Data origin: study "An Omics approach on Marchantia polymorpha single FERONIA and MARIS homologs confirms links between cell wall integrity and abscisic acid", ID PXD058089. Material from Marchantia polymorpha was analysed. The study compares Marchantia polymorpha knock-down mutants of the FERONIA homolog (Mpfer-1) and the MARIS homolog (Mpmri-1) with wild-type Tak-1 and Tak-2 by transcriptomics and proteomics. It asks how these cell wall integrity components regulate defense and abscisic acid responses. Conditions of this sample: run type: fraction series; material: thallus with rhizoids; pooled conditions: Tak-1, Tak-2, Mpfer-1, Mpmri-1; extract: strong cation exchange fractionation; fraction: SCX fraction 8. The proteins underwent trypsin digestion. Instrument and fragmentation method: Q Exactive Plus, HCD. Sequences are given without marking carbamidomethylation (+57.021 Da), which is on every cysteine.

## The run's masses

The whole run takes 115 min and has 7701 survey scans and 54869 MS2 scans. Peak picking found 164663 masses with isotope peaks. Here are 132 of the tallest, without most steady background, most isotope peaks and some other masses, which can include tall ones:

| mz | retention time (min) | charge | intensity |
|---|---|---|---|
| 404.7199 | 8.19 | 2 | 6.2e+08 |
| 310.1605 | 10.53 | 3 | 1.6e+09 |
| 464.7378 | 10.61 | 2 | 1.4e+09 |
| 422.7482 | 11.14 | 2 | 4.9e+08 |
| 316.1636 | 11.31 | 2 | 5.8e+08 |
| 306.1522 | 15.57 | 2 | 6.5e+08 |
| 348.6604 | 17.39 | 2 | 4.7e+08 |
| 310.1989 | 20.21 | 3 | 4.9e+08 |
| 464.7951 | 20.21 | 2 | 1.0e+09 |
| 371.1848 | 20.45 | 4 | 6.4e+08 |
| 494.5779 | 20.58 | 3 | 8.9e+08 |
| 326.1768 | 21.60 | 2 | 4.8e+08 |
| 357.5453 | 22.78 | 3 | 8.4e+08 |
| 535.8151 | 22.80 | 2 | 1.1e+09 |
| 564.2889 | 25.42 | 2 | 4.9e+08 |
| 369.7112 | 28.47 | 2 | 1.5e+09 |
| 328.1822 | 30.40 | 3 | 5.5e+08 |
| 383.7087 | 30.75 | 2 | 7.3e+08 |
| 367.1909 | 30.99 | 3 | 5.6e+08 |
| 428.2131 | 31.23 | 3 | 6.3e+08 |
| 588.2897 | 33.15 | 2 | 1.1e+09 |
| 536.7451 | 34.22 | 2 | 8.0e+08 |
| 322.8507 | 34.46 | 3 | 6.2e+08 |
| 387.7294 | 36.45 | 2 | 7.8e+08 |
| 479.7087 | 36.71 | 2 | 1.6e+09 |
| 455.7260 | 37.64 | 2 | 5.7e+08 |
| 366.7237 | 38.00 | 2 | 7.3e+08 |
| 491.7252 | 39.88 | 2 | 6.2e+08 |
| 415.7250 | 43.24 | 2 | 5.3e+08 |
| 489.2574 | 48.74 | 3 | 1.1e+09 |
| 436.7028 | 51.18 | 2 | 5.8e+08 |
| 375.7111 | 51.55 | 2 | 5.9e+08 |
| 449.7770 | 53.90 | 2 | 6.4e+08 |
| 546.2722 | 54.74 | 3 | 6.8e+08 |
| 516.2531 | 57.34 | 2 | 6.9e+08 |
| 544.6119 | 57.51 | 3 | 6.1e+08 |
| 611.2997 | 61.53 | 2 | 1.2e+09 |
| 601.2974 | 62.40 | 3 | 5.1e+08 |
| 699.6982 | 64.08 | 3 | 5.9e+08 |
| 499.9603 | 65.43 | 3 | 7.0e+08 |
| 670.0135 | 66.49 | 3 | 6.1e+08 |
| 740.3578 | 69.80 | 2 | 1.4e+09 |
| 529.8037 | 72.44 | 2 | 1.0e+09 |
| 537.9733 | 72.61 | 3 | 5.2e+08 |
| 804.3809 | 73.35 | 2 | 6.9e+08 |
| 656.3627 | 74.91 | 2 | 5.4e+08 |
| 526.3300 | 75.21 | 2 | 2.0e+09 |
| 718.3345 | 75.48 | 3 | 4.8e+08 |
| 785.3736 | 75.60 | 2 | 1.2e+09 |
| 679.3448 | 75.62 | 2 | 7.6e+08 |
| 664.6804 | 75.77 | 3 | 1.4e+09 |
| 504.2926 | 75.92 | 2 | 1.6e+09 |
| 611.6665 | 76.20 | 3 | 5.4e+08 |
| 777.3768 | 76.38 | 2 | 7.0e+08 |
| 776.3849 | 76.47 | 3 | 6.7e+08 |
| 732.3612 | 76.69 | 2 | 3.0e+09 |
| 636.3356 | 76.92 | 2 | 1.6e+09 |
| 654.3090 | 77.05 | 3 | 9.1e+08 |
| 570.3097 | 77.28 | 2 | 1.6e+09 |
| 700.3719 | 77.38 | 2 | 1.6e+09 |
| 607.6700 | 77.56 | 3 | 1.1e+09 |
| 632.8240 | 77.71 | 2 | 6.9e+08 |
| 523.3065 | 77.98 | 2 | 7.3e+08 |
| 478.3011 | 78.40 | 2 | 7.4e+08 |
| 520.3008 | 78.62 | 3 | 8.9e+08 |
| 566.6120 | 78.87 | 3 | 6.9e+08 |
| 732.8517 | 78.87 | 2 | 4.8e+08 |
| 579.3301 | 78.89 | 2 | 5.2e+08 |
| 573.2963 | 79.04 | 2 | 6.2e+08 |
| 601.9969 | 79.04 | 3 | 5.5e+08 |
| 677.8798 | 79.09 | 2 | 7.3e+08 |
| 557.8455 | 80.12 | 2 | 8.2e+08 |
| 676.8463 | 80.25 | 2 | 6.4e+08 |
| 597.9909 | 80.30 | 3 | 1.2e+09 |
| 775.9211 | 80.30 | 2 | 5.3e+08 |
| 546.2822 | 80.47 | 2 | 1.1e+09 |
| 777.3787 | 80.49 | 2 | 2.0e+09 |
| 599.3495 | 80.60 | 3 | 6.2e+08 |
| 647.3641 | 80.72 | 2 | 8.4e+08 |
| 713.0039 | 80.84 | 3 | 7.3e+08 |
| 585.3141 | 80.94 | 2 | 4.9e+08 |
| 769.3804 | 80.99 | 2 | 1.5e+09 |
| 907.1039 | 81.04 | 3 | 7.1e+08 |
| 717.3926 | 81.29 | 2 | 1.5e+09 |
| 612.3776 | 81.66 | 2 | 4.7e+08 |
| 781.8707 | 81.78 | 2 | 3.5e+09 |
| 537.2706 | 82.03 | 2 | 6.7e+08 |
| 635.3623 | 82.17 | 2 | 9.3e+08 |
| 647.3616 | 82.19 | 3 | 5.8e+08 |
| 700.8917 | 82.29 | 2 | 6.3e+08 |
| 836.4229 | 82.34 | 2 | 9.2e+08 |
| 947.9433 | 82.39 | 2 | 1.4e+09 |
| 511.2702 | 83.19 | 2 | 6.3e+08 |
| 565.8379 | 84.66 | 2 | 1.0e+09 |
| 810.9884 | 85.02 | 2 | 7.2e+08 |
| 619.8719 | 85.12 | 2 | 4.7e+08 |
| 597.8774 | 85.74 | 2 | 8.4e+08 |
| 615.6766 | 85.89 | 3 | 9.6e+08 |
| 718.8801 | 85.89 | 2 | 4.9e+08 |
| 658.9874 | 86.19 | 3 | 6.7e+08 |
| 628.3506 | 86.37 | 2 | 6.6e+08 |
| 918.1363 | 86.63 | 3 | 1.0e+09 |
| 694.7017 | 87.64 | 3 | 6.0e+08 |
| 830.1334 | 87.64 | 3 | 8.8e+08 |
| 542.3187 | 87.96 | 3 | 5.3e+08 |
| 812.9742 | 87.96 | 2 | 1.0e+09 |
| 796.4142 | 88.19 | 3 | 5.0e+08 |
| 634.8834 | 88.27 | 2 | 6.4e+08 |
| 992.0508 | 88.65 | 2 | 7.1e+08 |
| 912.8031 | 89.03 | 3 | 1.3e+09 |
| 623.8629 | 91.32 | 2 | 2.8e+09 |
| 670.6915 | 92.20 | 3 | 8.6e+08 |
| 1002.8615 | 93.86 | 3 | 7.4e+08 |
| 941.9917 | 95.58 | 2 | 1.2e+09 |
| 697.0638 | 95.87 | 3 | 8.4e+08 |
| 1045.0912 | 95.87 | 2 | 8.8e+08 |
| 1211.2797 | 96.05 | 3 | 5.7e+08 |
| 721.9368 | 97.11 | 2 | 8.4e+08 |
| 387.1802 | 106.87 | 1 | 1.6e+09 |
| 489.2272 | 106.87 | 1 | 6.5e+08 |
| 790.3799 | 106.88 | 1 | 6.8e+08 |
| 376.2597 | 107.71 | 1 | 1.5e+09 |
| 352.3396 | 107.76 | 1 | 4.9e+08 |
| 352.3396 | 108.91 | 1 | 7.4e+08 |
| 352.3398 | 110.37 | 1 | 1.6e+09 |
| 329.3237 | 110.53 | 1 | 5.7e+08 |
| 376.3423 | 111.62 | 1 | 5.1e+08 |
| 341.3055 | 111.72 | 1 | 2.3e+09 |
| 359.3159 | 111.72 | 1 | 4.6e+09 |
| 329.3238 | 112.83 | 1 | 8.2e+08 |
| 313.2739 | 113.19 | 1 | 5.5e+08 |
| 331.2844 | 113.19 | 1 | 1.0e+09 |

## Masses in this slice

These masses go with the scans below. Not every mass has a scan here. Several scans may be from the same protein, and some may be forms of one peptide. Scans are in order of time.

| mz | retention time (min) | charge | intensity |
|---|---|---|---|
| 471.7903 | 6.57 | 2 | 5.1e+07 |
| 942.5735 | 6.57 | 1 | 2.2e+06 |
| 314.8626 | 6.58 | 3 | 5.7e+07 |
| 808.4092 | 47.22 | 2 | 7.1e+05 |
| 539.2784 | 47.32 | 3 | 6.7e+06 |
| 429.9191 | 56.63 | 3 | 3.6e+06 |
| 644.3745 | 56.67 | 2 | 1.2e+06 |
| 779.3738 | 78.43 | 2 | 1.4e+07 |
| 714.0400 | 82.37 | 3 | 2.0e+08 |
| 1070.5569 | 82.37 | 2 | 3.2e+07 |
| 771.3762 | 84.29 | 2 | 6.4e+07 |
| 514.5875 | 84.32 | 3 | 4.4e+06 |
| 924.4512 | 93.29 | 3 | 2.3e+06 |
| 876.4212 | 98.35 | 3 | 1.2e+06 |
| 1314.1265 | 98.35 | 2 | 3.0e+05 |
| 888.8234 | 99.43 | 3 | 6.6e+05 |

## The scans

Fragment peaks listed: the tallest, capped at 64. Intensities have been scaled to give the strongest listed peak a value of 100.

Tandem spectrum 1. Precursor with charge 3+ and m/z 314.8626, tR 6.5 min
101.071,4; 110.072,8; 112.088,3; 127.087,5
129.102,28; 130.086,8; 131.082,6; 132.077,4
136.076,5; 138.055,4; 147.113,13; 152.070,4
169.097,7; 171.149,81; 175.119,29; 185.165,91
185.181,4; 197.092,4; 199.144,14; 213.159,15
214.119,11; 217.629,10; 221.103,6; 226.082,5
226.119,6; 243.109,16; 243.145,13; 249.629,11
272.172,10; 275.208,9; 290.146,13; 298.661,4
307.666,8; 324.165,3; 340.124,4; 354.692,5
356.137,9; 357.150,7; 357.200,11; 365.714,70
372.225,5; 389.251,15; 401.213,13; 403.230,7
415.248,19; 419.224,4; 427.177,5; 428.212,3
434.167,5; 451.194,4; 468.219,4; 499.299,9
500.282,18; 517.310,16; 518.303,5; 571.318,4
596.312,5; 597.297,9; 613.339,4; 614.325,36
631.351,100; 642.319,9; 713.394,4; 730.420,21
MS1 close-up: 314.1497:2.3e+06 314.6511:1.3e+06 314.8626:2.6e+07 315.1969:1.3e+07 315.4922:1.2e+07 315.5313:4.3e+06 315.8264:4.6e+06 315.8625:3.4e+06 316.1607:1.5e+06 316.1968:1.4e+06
Assignment: LVVNQNKK [almost certain]
Annotated peaks:
- y5+, 631.35
- a2+, 185.17
- int. VV-CO, 171.15
- y6++, 365.71
- y5-NH3+, 614.33
- y1-H2O+, 129.10
- y6+, 730.42
- y7++, 415.25
- y4-NH3+, 500.28
- int. NQ, 243.11
- y4+, 517.31
- b2+, 213.16
- y3+, 389.25
- int. VV, 199.14
- int. NK, 243.15
- y1+, 147.11
- int. VN, 214.12
- y6-NH3++, 357.20
- y4-H2O+, 499.30
- y2+, 275.21
- y5-NH3++, 307.67
- y1-NH3+, 130.09
- int. NQN, 357.15
- y3-NH3+, 372.23
- imm Q, 101.07
- y6-NH3+, 713.39

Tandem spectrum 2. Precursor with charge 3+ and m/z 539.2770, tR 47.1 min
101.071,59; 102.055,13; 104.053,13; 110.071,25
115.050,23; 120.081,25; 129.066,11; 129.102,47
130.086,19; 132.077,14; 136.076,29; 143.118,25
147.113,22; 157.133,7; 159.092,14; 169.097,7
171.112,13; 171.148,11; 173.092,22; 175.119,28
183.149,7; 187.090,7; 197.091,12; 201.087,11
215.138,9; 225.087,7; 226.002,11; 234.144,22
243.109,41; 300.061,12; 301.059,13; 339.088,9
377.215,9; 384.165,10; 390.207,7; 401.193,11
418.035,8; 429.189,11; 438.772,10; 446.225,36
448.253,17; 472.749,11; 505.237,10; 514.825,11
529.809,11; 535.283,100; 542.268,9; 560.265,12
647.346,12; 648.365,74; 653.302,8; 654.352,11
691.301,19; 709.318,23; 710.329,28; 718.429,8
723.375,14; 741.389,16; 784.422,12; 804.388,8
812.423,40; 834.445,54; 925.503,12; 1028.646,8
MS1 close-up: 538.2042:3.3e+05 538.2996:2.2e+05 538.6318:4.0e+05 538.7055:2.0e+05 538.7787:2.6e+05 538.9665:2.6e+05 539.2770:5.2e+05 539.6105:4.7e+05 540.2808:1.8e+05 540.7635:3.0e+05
Assignment: RPITADSALMNPN(+0.98)SK [highly likely]
Annotated peaks:
- y1-H2O+, 129.10
- b8+, 812.42
- y4+, 446.23
- b3-H2O++, 175.12
- y1+, 147.11
- y2+, 234.14
- y6+, 691.30
- y1-NH3+, 130.09
- b7+, 741.39
- b7-H2O+, 723.38
- imm M, 104.05
- y5+, 560.27
- b9+, 925.50
- b6+, 654.35
- y4-NH3+, 429.19
- y7+, 804.39

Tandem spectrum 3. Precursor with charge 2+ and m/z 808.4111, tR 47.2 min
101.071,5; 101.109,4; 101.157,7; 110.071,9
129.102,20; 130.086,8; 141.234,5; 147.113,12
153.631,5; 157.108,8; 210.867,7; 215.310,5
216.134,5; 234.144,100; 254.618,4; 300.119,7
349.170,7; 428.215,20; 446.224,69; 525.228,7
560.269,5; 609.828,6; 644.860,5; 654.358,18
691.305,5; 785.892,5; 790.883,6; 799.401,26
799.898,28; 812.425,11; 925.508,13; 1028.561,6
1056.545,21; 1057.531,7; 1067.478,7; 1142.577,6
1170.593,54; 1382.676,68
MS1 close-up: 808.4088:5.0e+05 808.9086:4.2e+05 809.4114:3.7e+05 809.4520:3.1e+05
The same neutral mass as scan 2, at another charge and at about the same time. Shared peaks include that scan's b6+, b8+, b9+, y1+, y2+, y4+, y5+ and y6+.
Assignment: RPITADSALMNPN(+0.98)SK [almost certain]
Annotated peaks:
- y2+, 234.14
- y4+, 446.22
- b13+, 1382.68
- b11+, 1170.59
- precursor-NH3++, 799.90
- precursor-H2O++, 799.40
- b10+, 1056.55
- y1-H2O+, 129.10
- y4-H2O+, 428.22
- b6+, 654.36
- b9+, 925.51
- y1+, 147.11
- b8+, 812.43
- y1-NH3+, 130.09
- y3+, 349.17
- int. PN(+0.98)S, 300.12
- a10+, 1028.56
- y5+, 560.27
- y2-H2O+, 216.13
- y6+, 691.31
- imm K, 101.11

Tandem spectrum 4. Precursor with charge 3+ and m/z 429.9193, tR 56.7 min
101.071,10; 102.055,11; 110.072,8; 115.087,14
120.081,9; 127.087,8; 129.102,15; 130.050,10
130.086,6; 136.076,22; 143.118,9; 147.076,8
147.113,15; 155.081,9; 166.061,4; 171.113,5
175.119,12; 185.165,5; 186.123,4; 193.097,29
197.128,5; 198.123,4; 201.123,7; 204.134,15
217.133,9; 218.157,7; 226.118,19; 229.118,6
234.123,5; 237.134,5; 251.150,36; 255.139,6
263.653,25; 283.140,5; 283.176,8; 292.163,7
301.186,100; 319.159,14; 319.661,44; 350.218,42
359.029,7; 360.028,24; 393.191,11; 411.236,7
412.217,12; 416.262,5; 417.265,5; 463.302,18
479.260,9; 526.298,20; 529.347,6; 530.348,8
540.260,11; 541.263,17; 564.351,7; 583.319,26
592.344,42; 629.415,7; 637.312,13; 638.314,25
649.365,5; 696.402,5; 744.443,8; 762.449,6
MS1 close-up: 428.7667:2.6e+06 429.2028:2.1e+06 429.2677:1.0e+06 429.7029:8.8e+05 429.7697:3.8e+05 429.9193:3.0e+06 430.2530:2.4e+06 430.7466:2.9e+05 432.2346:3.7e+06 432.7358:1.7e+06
Assignment: LHVIELGPQPGK [almost certain]
Annotated peaks:
- y3+, 301.19
- b5+, 592.34
- b3+, 350.22
- b2+, 251.15
- y6+, 583.32
- y5++, 263.65
- y5+, 526.30
- int. PQ, 226.12
- b4+, 463.30
- y2+, 204.13
- y1+, 147.11
- y1-H2O+, 129.10
- y4-NH3+, 412.22
- imm E, 102.06
- imm Q, 101.07
- int. LG-CO, 143.12
- int. HVIE, 479.26
- int. GP, 155.08
- imm H, 110.07
- b7-H2O+, 744.44
- int. GP-CO, 127.09
- y3-H2O+, 283.18
- y6++, 292.16
- y4-H2O+, 411.24
- a5+, 564.35
- y1-NH3+, 130.09
- y5-NH3++, 255.14
- b7+, 762.45
- int. HV, 237.13
- int. LG, 171.11
- int. GPQ, 283.14
- y7+, 696.40
- y2-H2O+, 186.12
- int. PQ-CO, 198.12

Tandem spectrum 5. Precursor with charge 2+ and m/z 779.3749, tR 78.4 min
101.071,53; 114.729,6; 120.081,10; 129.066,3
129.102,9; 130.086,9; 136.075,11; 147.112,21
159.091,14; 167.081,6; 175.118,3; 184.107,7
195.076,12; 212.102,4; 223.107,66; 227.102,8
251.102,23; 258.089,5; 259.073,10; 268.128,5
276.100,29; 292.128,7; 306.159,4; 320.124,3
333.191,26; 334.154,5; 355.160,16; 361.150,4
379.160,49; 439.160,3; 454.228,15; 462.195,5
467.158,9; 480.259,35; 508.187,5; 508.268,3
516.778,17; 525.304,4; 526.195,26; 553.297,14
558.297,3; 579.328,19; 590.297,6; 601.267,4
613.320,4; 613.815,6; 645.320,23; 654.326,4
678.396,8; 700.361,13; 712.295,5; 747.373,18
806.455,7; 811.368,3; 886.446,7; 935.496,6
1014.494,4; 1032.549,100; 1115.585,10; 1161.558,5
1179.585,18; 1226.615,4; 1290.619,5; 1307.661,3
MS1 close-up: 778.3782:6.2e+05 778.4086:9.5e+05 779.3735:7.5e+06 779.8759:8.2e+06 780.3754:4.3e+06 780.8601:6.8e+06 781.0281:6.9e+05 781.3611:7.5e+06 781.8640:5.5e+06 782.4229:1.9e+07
Assignment: SYQM(+15.99)PEQVVFWK [almost certain]
Annotated peaks:
- y8+, 1032.55
- a2+, 223.11
- imm Q, 101.07
- b3+, 379.16
- y3+, 480.26
- int. QM(+15.99), 276.10
- y2+, 333.19
- b4+, 526.20
- b2+, 251.10
- y10-H2O++, 645.32
- y1+, 147.11
- y4+, 579.33
- y9+, 1179.59
- precursor-CH4SO++, 747.37
- y8++, 516.78
- int. PEQ, 355.16
- int. PEQV, 454.23
- int. PEQVV, 553.30
- imm W, 159.09
- int. PEQVVF, 700.36
- imm Y, 136.08
- y9-CH4SO+, 1115.59
- imm F, 120.08
- y1-NH3+, 130.09
- y1-H2O+, 129.10
- y5+, 678.40
- int. PE, 227.10
- y6+, 806.46
- int. YQ, 292.13
- y9++, 590.30
- y7+, 935.50
- b10-CH4SO+, 1161.56
- b4-H2O+, 508.19
- b4-CH4SO+, 462.20
- int. FW, 334.15
- y10-NH3+, 1290.62
- y10++, 654.33
- int. FW-CO, 306.16
- b3-H2O+, 361.15
- y8-NH3++, 508.27
- y9-CH4SO++, 558.30
- int. YQM(+15.99), 439.16

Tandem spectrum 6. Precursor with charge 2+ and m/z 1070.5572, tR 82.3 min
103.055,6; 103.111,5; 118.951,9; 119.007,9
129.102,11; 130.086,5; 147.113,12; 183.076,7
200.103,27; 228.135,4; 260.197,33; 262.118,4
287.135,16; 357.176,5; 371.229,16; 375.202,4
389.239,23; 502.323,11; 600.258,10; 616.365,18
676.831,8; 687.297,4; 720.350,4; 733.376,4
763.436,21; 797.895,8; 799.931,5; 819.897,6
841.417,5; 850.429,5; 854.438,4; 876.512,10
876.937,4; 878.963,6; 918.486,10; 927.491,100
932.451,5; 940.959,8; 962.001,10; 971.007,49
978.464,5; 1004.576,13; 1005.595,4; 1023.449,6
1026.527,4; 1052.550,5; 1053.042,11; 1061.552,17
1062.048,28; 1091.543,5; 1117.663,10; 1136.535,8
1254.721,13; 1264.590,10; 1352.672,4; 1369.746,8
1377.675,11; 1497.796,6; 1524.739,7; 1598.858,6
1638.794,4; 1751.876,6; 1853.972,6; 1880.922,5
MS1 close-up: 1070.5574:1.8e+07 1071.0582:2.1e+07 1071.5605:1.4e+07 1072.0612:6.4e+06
Assignment: AQSPGTTQDHLQIFNIELK [almost certain]
Annotated peaks:
- y16++, 927.49
- y17++, 971.01
- y2+, 260.20
- precursor-NH3++, 1062.05
- b2+, 200.10
- y3+, 389.24
- y6+, 763.44
- y5+, 616.37
- precursor-H2O++, 1061.55
- b3+, 287.14
- y3-H2O+, 371.23
- y8+, 1004.58
- y10+, 1254.72
- y1+, 147.11
- y4+, 502.32
- b13+, 1377.68
- y1-H2O+, 129.10
- y17-H2O++, 962.00
- y16-H2O++, 918.49
- y9+, 1117.66
- b12+, 1264.59
- y7+, 876.51
- int. PGTTQD, 600.26
- b11+, 1136.54
- b17++, 940.96
- y11+, 1369.75
- b2-NH3+, 183.08
- b14+, 1524.74
- y12+, 1497.80
- y16+, 1853.97
- b10+, 1023.45
- y15++, 878.96
- y13+, 1598.86
- b16+, 1751.88
- b15++, 819.90
- int. NIE, 357.18
- y1-NH3+, 130.09
- b17+, 1880.92
- y13++, 799.93
- b17-NH3++, 932.45
- int. NI, 228.14
- b15+, 1638.79
- y18-NH3++, 1026.53
- int. IFN, 375.20
- int. FN, 262.12

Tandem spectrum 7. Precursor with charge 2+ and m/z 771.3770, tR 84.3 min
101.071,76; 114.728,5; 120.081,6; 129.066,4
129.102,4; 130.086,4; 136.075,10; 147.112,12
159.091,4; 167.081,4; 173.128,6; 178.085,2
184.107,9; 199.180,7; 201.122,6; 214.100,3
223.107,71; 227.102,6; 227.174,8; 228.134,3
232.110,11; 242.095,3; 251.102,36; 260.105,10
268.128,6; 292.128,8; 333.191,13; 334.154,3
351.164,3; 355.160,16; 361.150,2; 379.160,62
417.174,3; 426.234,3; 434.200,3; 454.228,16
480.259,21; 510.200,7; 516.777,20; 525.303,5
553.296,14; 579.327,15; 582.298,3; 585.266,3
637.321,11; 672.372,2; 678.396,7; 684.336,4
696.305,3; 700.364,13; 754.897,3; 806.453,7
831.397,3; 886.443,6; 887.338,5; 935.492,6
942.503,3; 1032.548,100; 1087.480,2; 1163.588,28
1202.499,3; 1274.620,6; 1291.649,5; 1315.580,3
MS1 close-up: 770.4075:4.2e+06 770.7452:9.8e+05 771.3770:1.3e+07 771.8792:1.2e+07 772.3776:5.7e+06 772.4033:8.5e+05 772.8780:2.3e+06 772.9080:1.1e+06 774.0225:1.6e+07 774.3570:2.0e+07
Compared with scan 5, the neutral mass is about 16.00 Da lighter. Shared peaks include scan 5's y2+, y3+, y4+, y5+, y6+, y7+, y8+ and y8++. Moved by the same mass, divided by the ion's charge: scan 5's b4+ to 510.20, y9+ to 1163.59, y9++ to 582.30.
Assignment: SYQMPEQVVFWK [almost certain]
Annotated peaks:
- y8+, 1032.55
- imm Q, 101.07
- a2+, 223.11
- b3+, 379.16
- b2+, 251.10
- y9+, 1163.59
- y3+, 480.26
- y8++, 516.78
- int. PEQV, 454.23
- int. PEQ, 355.16
- y4+, 579.33
- int. PEQVV, 553.30
- int. PEQVVF, 700.36
- y2+, 333.19
- y1+, 147.11
- int. QM-CO, 232.11
- y10-H2O++, 637.32
- int. QM, 260.11
- imm Y, 136.08
- int. YQ, 292.13
- y6+, 806.45
- b4+, 510.20
- y5+, 678.40
- imm F, 120.08
- y7+, 935.49
- int. PE, 227.10
- y10-NH3+, 1274.62
- y10+, 1291.65
- y1-NH3+, 130.09
- imm W, 159.09
- y1-H2O+, 129.10
- y9++, 582.30
- int. FW, 334.15
- int. QV, 228.13
- a3+, 351.16
- b3-H2O+, 361.15

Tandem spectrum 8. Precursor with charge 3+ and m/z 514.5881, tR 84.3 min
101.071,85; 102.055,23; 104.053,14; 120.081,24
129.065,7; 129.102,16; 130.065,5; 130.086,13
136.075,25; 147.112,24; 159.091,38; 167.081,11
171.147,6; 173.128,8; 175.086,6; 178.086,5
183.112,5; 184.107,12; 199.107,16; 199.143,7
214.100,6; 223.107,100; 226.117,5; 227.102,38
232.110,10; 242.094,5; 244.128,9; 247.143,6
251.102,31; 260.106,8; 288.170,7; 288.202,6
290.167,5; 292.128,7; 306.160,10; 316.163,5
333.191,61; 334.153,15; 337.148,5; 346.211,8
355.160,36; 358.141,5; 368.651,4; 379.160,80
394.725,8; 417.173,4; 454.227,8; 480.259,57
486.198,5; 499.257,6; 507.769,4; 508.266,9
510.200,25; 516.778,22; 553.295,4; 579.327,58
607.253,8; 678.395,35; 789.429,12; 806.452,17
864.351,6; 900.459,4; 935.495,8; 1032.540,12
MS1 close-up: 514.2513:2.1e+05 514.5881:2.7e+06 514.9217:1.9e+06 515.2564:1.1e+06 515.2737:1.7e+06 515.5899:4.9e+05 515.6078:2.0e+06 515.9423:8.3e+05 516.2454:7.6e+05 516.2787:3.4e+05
Same neutral mass as scan 7, in a different charge state and at about the same time. The peaks in common include scan 7's y2+, y3+, y4+, y5+, y6+, y7+, y8+ and y8++.
Assignment: SYQMPEQVVFWK [almost certain]
Annotated peaks:
- a2+, 223.11
- imm Q, 101.07
- b3+, 379.16
- y2+, 333.19
- y4+, 579.33
- y3+, 480.26
- int. PE, 227.10
- imm W, 159.09
- int. PEQ, 355.16
- y5+, 678.40
- b2+, 251.10
- imm Y, 136.08
- b4+, 510.20
- imm F, 120.08
- y1+, 147.11
- imm E, 102.06
- y8++, 516.78
- y6+, 806.45
- y1-H2O+, 129.10
- int. PE-CO, 199.11
- int. FW, 334.15
- imm M, 104.05
- y1-NH3+, 130.09
- y8+, 1032.54
- y6-NH3+, 789.43
- int. QM-CO, 232.11
- int. FW-CO, 306.16
- y8-NH3++, 508.27
- y7+, 935.50
- b5+, 607.25
- int. VVF, 346.21
- int. QM, 260.11
- int. PEQV, 454.23
- int. VV, 199.14
- int. YQ, 292.13
- int. VF, 247.14
- b7+, 864.35
- int. VV-CO, 171.15
- int. MPE, 358.14
- int. QMPE, 486.20
- y4++, 290.17
- int. PEQ-H2O, 337.15
- y2-NH3+, 316.16
- int. PEQVV, 553.30
- y8-H2O++, 507.77

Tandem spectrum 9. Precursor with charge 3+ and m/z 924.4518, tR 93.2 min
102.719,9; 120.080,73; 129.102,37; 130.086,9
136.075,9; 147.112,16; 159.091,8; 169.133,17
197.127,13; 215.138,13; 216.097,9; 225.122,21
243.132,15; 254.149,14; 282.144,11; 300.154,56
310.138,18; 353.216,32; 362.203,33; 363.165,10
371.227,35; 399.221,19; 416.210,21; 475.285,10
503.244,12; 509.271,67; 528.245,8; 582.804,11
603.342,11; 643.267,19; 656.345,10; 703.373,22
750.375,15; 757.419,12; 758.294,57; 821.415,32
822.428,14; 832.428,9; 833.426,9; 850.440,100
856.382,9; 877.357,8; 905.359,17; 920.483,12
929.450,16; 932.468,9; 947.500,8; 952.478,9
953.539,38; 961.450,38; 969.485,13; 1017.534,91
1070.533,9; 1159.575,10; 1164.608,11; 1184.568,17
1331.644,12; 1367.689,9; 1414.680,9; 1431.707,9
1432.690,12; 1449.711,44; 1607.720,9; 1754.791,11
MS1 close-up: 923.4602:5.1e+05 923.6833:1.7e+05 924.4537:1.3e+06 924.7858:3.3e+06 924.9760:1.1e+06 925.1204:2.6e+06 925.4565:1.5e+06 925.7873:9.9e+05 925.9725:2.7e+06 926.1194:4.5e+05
Assignment: KQADLFFPPDFADDFPVAM(+15.99)QISQK [almost certain]
Annotated peaks:
- b7+, 850.44
- y9+, 1017.53
- b2-H2O++, 120.08
- y9++, 509.27
- int. ADL, 300.15
- y9-CH4SO+, 953.54
- y17++, 961.45
- y1-H2O+, 129.10
- y3+, 362.20
- y7+, 821.42
- b6+, 703.37
- int. PPDFAD, 643.27
- int. PPD, 310.14
- int. PV-CO, 169.13
- y17-CH4SO++, 929.45
- y1+, 147.11
- y6+, 750.38
- int. PV, 197.13
- y7-CH4SO+, 757.42
- y8+, 920.48
- y10+, 1164.61
- y5+, 603.34
- y10++, 582.80
- b15+, 1754.79
- int. PVAM(+15.99)QI, 656.35
- y4+, 475.29
- b10+, 1159.58
- int. SQ, 216.10
- b7-H2O+ M+1, 833.43
- b14+, 1607.72
- b7-H2O+, 832.43
- y1-NH3+, 130.09
- b8+, 947.50
- int. PPDFA, 528.25

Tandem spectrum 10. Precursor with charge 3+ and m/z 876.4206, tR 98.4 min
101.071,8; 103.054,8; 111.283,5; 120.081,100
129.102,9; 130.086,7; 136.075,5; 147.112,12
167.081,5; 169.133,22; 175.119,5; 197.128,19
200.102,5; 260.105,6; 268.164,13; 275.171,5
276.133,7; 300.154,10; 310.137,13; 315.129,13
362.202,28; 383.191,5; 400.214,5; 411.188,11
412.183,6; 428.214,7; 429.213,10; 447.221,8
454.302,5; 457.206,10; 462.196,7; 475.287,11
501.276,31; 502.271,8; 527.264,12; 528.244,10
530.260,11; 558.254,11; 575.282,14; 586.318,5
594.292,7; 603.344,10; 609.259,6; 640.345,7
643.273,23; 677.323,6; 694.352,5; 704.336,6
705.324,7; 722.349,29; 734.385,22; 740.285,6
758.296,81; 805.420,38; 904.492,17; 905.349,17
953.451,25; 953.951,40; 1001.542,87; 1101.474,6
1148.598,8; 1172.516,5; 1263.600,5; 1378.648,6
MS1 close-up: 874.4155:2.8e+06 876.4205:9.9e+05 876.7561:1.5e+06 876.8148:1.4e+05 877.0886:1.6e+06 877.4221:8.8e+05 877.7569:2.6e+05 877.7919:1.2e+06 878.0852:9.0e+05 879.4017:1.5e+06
Compared with scan 9, this peptide measures about 144.09 Da lighter. The peaks in common include that scan's y1+, y3+, y4+ and y5+.
Assignment: QADLFFPPDFADDFPVAMQISQK [almost certain]
Annotated peaks:
- imm F, 120.08
- y9+, 1001.54
- y17++ M+1, 953.95
- y7+, 805.42
- y9++, 501.28
- b6+, 722.35
- y3+, 362.20
- y17++, 953.45
- int. PPDFAD, 643.27
- y6+, 734.39
- int. PV-CO, 169.13
- int. PV, 197.13
- y8+, 904.49
- b5+, 575.28
- int. PVA, 268.16
- b3+, 315.13
- int. PPD, 310.14
- y1+, 147.11
- int. PVAMQ, 527.26
- y4+, 475.29
- b4-NH3+, 411.19
- b5-NH3+, 558.25
- int. PPDFA, 528.24
- int. ADL, 300.15
- y5+, 603.34
- int. FPPD, 457.21
- y1-H2O+, 129.10
- int. ADLF, 447.22
- a1+, 101.07
- y1-NH3+, 130.09
- int. PVAMQI, 640.35
- b4+, 428.21
- b6-NH3+, 705.32
- b6-H2O+, 704.34
- int. MQ, 260.11
- y2+, 275.17
- b2+, 200.10
- y5-NH3+, 586.32
- a6+, 694.35

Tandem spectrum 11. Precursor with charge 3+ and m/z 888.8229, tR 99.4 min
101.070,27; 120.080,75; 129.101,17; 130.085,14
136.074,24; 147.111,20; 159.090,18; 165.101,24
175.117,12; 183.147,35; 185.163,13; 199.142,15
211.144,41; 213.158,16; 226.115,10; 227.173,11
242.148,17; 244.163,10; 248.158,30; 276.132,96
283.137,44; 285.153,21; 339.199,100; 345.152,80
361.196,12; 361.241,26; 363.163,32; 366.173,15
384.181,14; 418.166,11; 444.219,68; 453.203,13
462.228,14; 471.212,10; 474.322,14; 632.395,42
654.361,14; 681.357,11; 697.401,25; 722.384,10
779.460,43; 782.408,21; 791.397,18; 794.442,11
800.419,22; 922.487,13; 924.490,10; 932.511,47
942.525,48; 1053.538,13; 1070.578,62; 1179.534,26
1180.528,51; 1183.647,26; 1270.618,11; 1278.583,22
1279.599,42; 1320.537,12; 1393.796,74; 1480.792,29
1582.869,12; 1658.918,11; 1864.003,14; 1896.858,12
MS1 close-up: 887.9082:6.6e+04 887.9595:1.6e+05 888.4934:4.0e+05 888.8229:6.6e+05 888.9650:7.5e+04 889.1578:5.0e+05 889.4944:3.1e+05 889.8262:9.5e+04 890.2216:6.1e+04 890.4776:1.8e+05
Assignment: FQSVPIQPGQTSPLLQYFGTLLTK isolated at M+1 [almost certain]
Annotated peaks:
- int. PIQ, 339.20
- b2+, 276.13
- b3-H2O+, 345.15
- imm F, 120.08
- y12+, 1393.80
- b4-H2O+, 444.22
- y9+, 1070.58
- y8+, 942.53
- y17++, 932.51
- int. QPG, 283.14
- y7+, 779.46
- y6+, 632.40
- int. PI, 211.14
- int. PI-CO, 183.15
- b3+, 363.16
- y2+, 248.16
- imm Q, 101.07
- y3+, 361.24
- y10+, 1183.65
- y12++, 697.40
- imm Y, 136.07
- b7+, 800.42
- b7-H2O+, 782.41
- y1+, 147.11
- int. IQ, 242.15
- y1-H2O+, 129.10
- int. PGQT, 384.18
- b6-H2O+, 654.36
- y4+, 474.32
- b4+, 462.23
- y1-NH3+, 130.09
- y17+, 1864.00
- y9-NH3+, 1053.54
- int. LL, 227.17
- b12+, 1270.62
- int. QP, 226.12
- int. PGQTS, 471.21

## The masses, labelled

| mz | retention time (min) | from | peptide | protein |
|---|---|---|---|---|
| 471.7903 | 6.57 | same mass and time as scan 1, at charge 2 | LVVNQNKK | Clathrin heavy chain (A0A176VTJ1) |
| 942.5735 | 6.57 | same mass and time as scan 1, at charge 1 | LVVNQNKK | Clathrin heavy chain (A0A176VTJ1) |
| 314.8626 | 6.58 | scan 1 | LVVNQNKK | Clathrin heavy chain (A0A176VTJ1) |
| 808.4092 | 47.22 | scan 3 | RPITADSALMNPN(+0.98)SK | Clathrin heavy chain (A0A176VTJ1) |
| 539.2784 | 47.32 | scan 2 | RPITADSALMNPN(+0.98)SK | Clathrin heavy chain (A0A176VTJ1) |
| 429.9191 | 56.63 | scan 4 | LHVIELGPQPGK | Clathrin heavy chain (A0A176VTJ1) |
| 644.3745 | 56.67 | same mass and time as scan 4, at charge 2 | LHVIELGPQPGK | Clathrin heavy chain (A0A176VTJ1) |
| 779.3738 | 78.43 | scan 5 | SYQM(+15.99)PEQVVFWK | Clathrin heavy chain (A0A176VTJ1) |
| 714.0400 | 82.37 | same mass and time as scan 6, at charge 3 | AQSPGTTQDHLQIFNIELK | Clathrin heavy chain (A0A176VTJ1) |
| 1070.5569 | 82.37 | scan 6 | AQSPGTTQDHLQIFNIELK | Clathrin heavy chain (A0A176VTJ1) |
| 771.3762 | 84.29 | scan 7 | SYQMPEQVVFWK | Clathrin heavy chain (A0A176VTJ1) |
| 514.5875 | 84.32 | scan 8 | SYQMPEQVVFWK | Clathrin heavy chain (A0A176VTJ1) |
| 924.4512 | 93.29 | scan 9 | KQADLFFPPDFADDFPVAM(+15.99)QISQK | Clathrin heavy chain (A0A176VTJ1) |
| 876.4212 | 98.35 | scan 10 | QADLFFPPDFADDFPVAMQISQK | Clathrin heavy chain (A0A176VTJ1) |
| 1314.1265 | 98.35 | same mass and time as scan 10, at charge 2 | QADLFFPPDFADDFPVAMQISQK | Clathrin heavy chain (A0A176VTJ1) |
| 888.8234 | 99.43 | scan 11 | FQSVPIQPGQTSPLLQYFGTLLTK isolated at M+1 | Clathrin heavy chain (A0A176VTJ1) |

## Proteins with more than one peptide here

- Scans 1, 2, 3, 4, 5, 6, 7, 8, 9, 10 and 11: 8 peptides of Clathrin heavy chain (AXG93_2402s1260, A0A176VTJ1). These scans cover residues 64-78, 84-102, 107-118, 242-253, 259-282, 414-437 and 451-458 of its 1702 residues.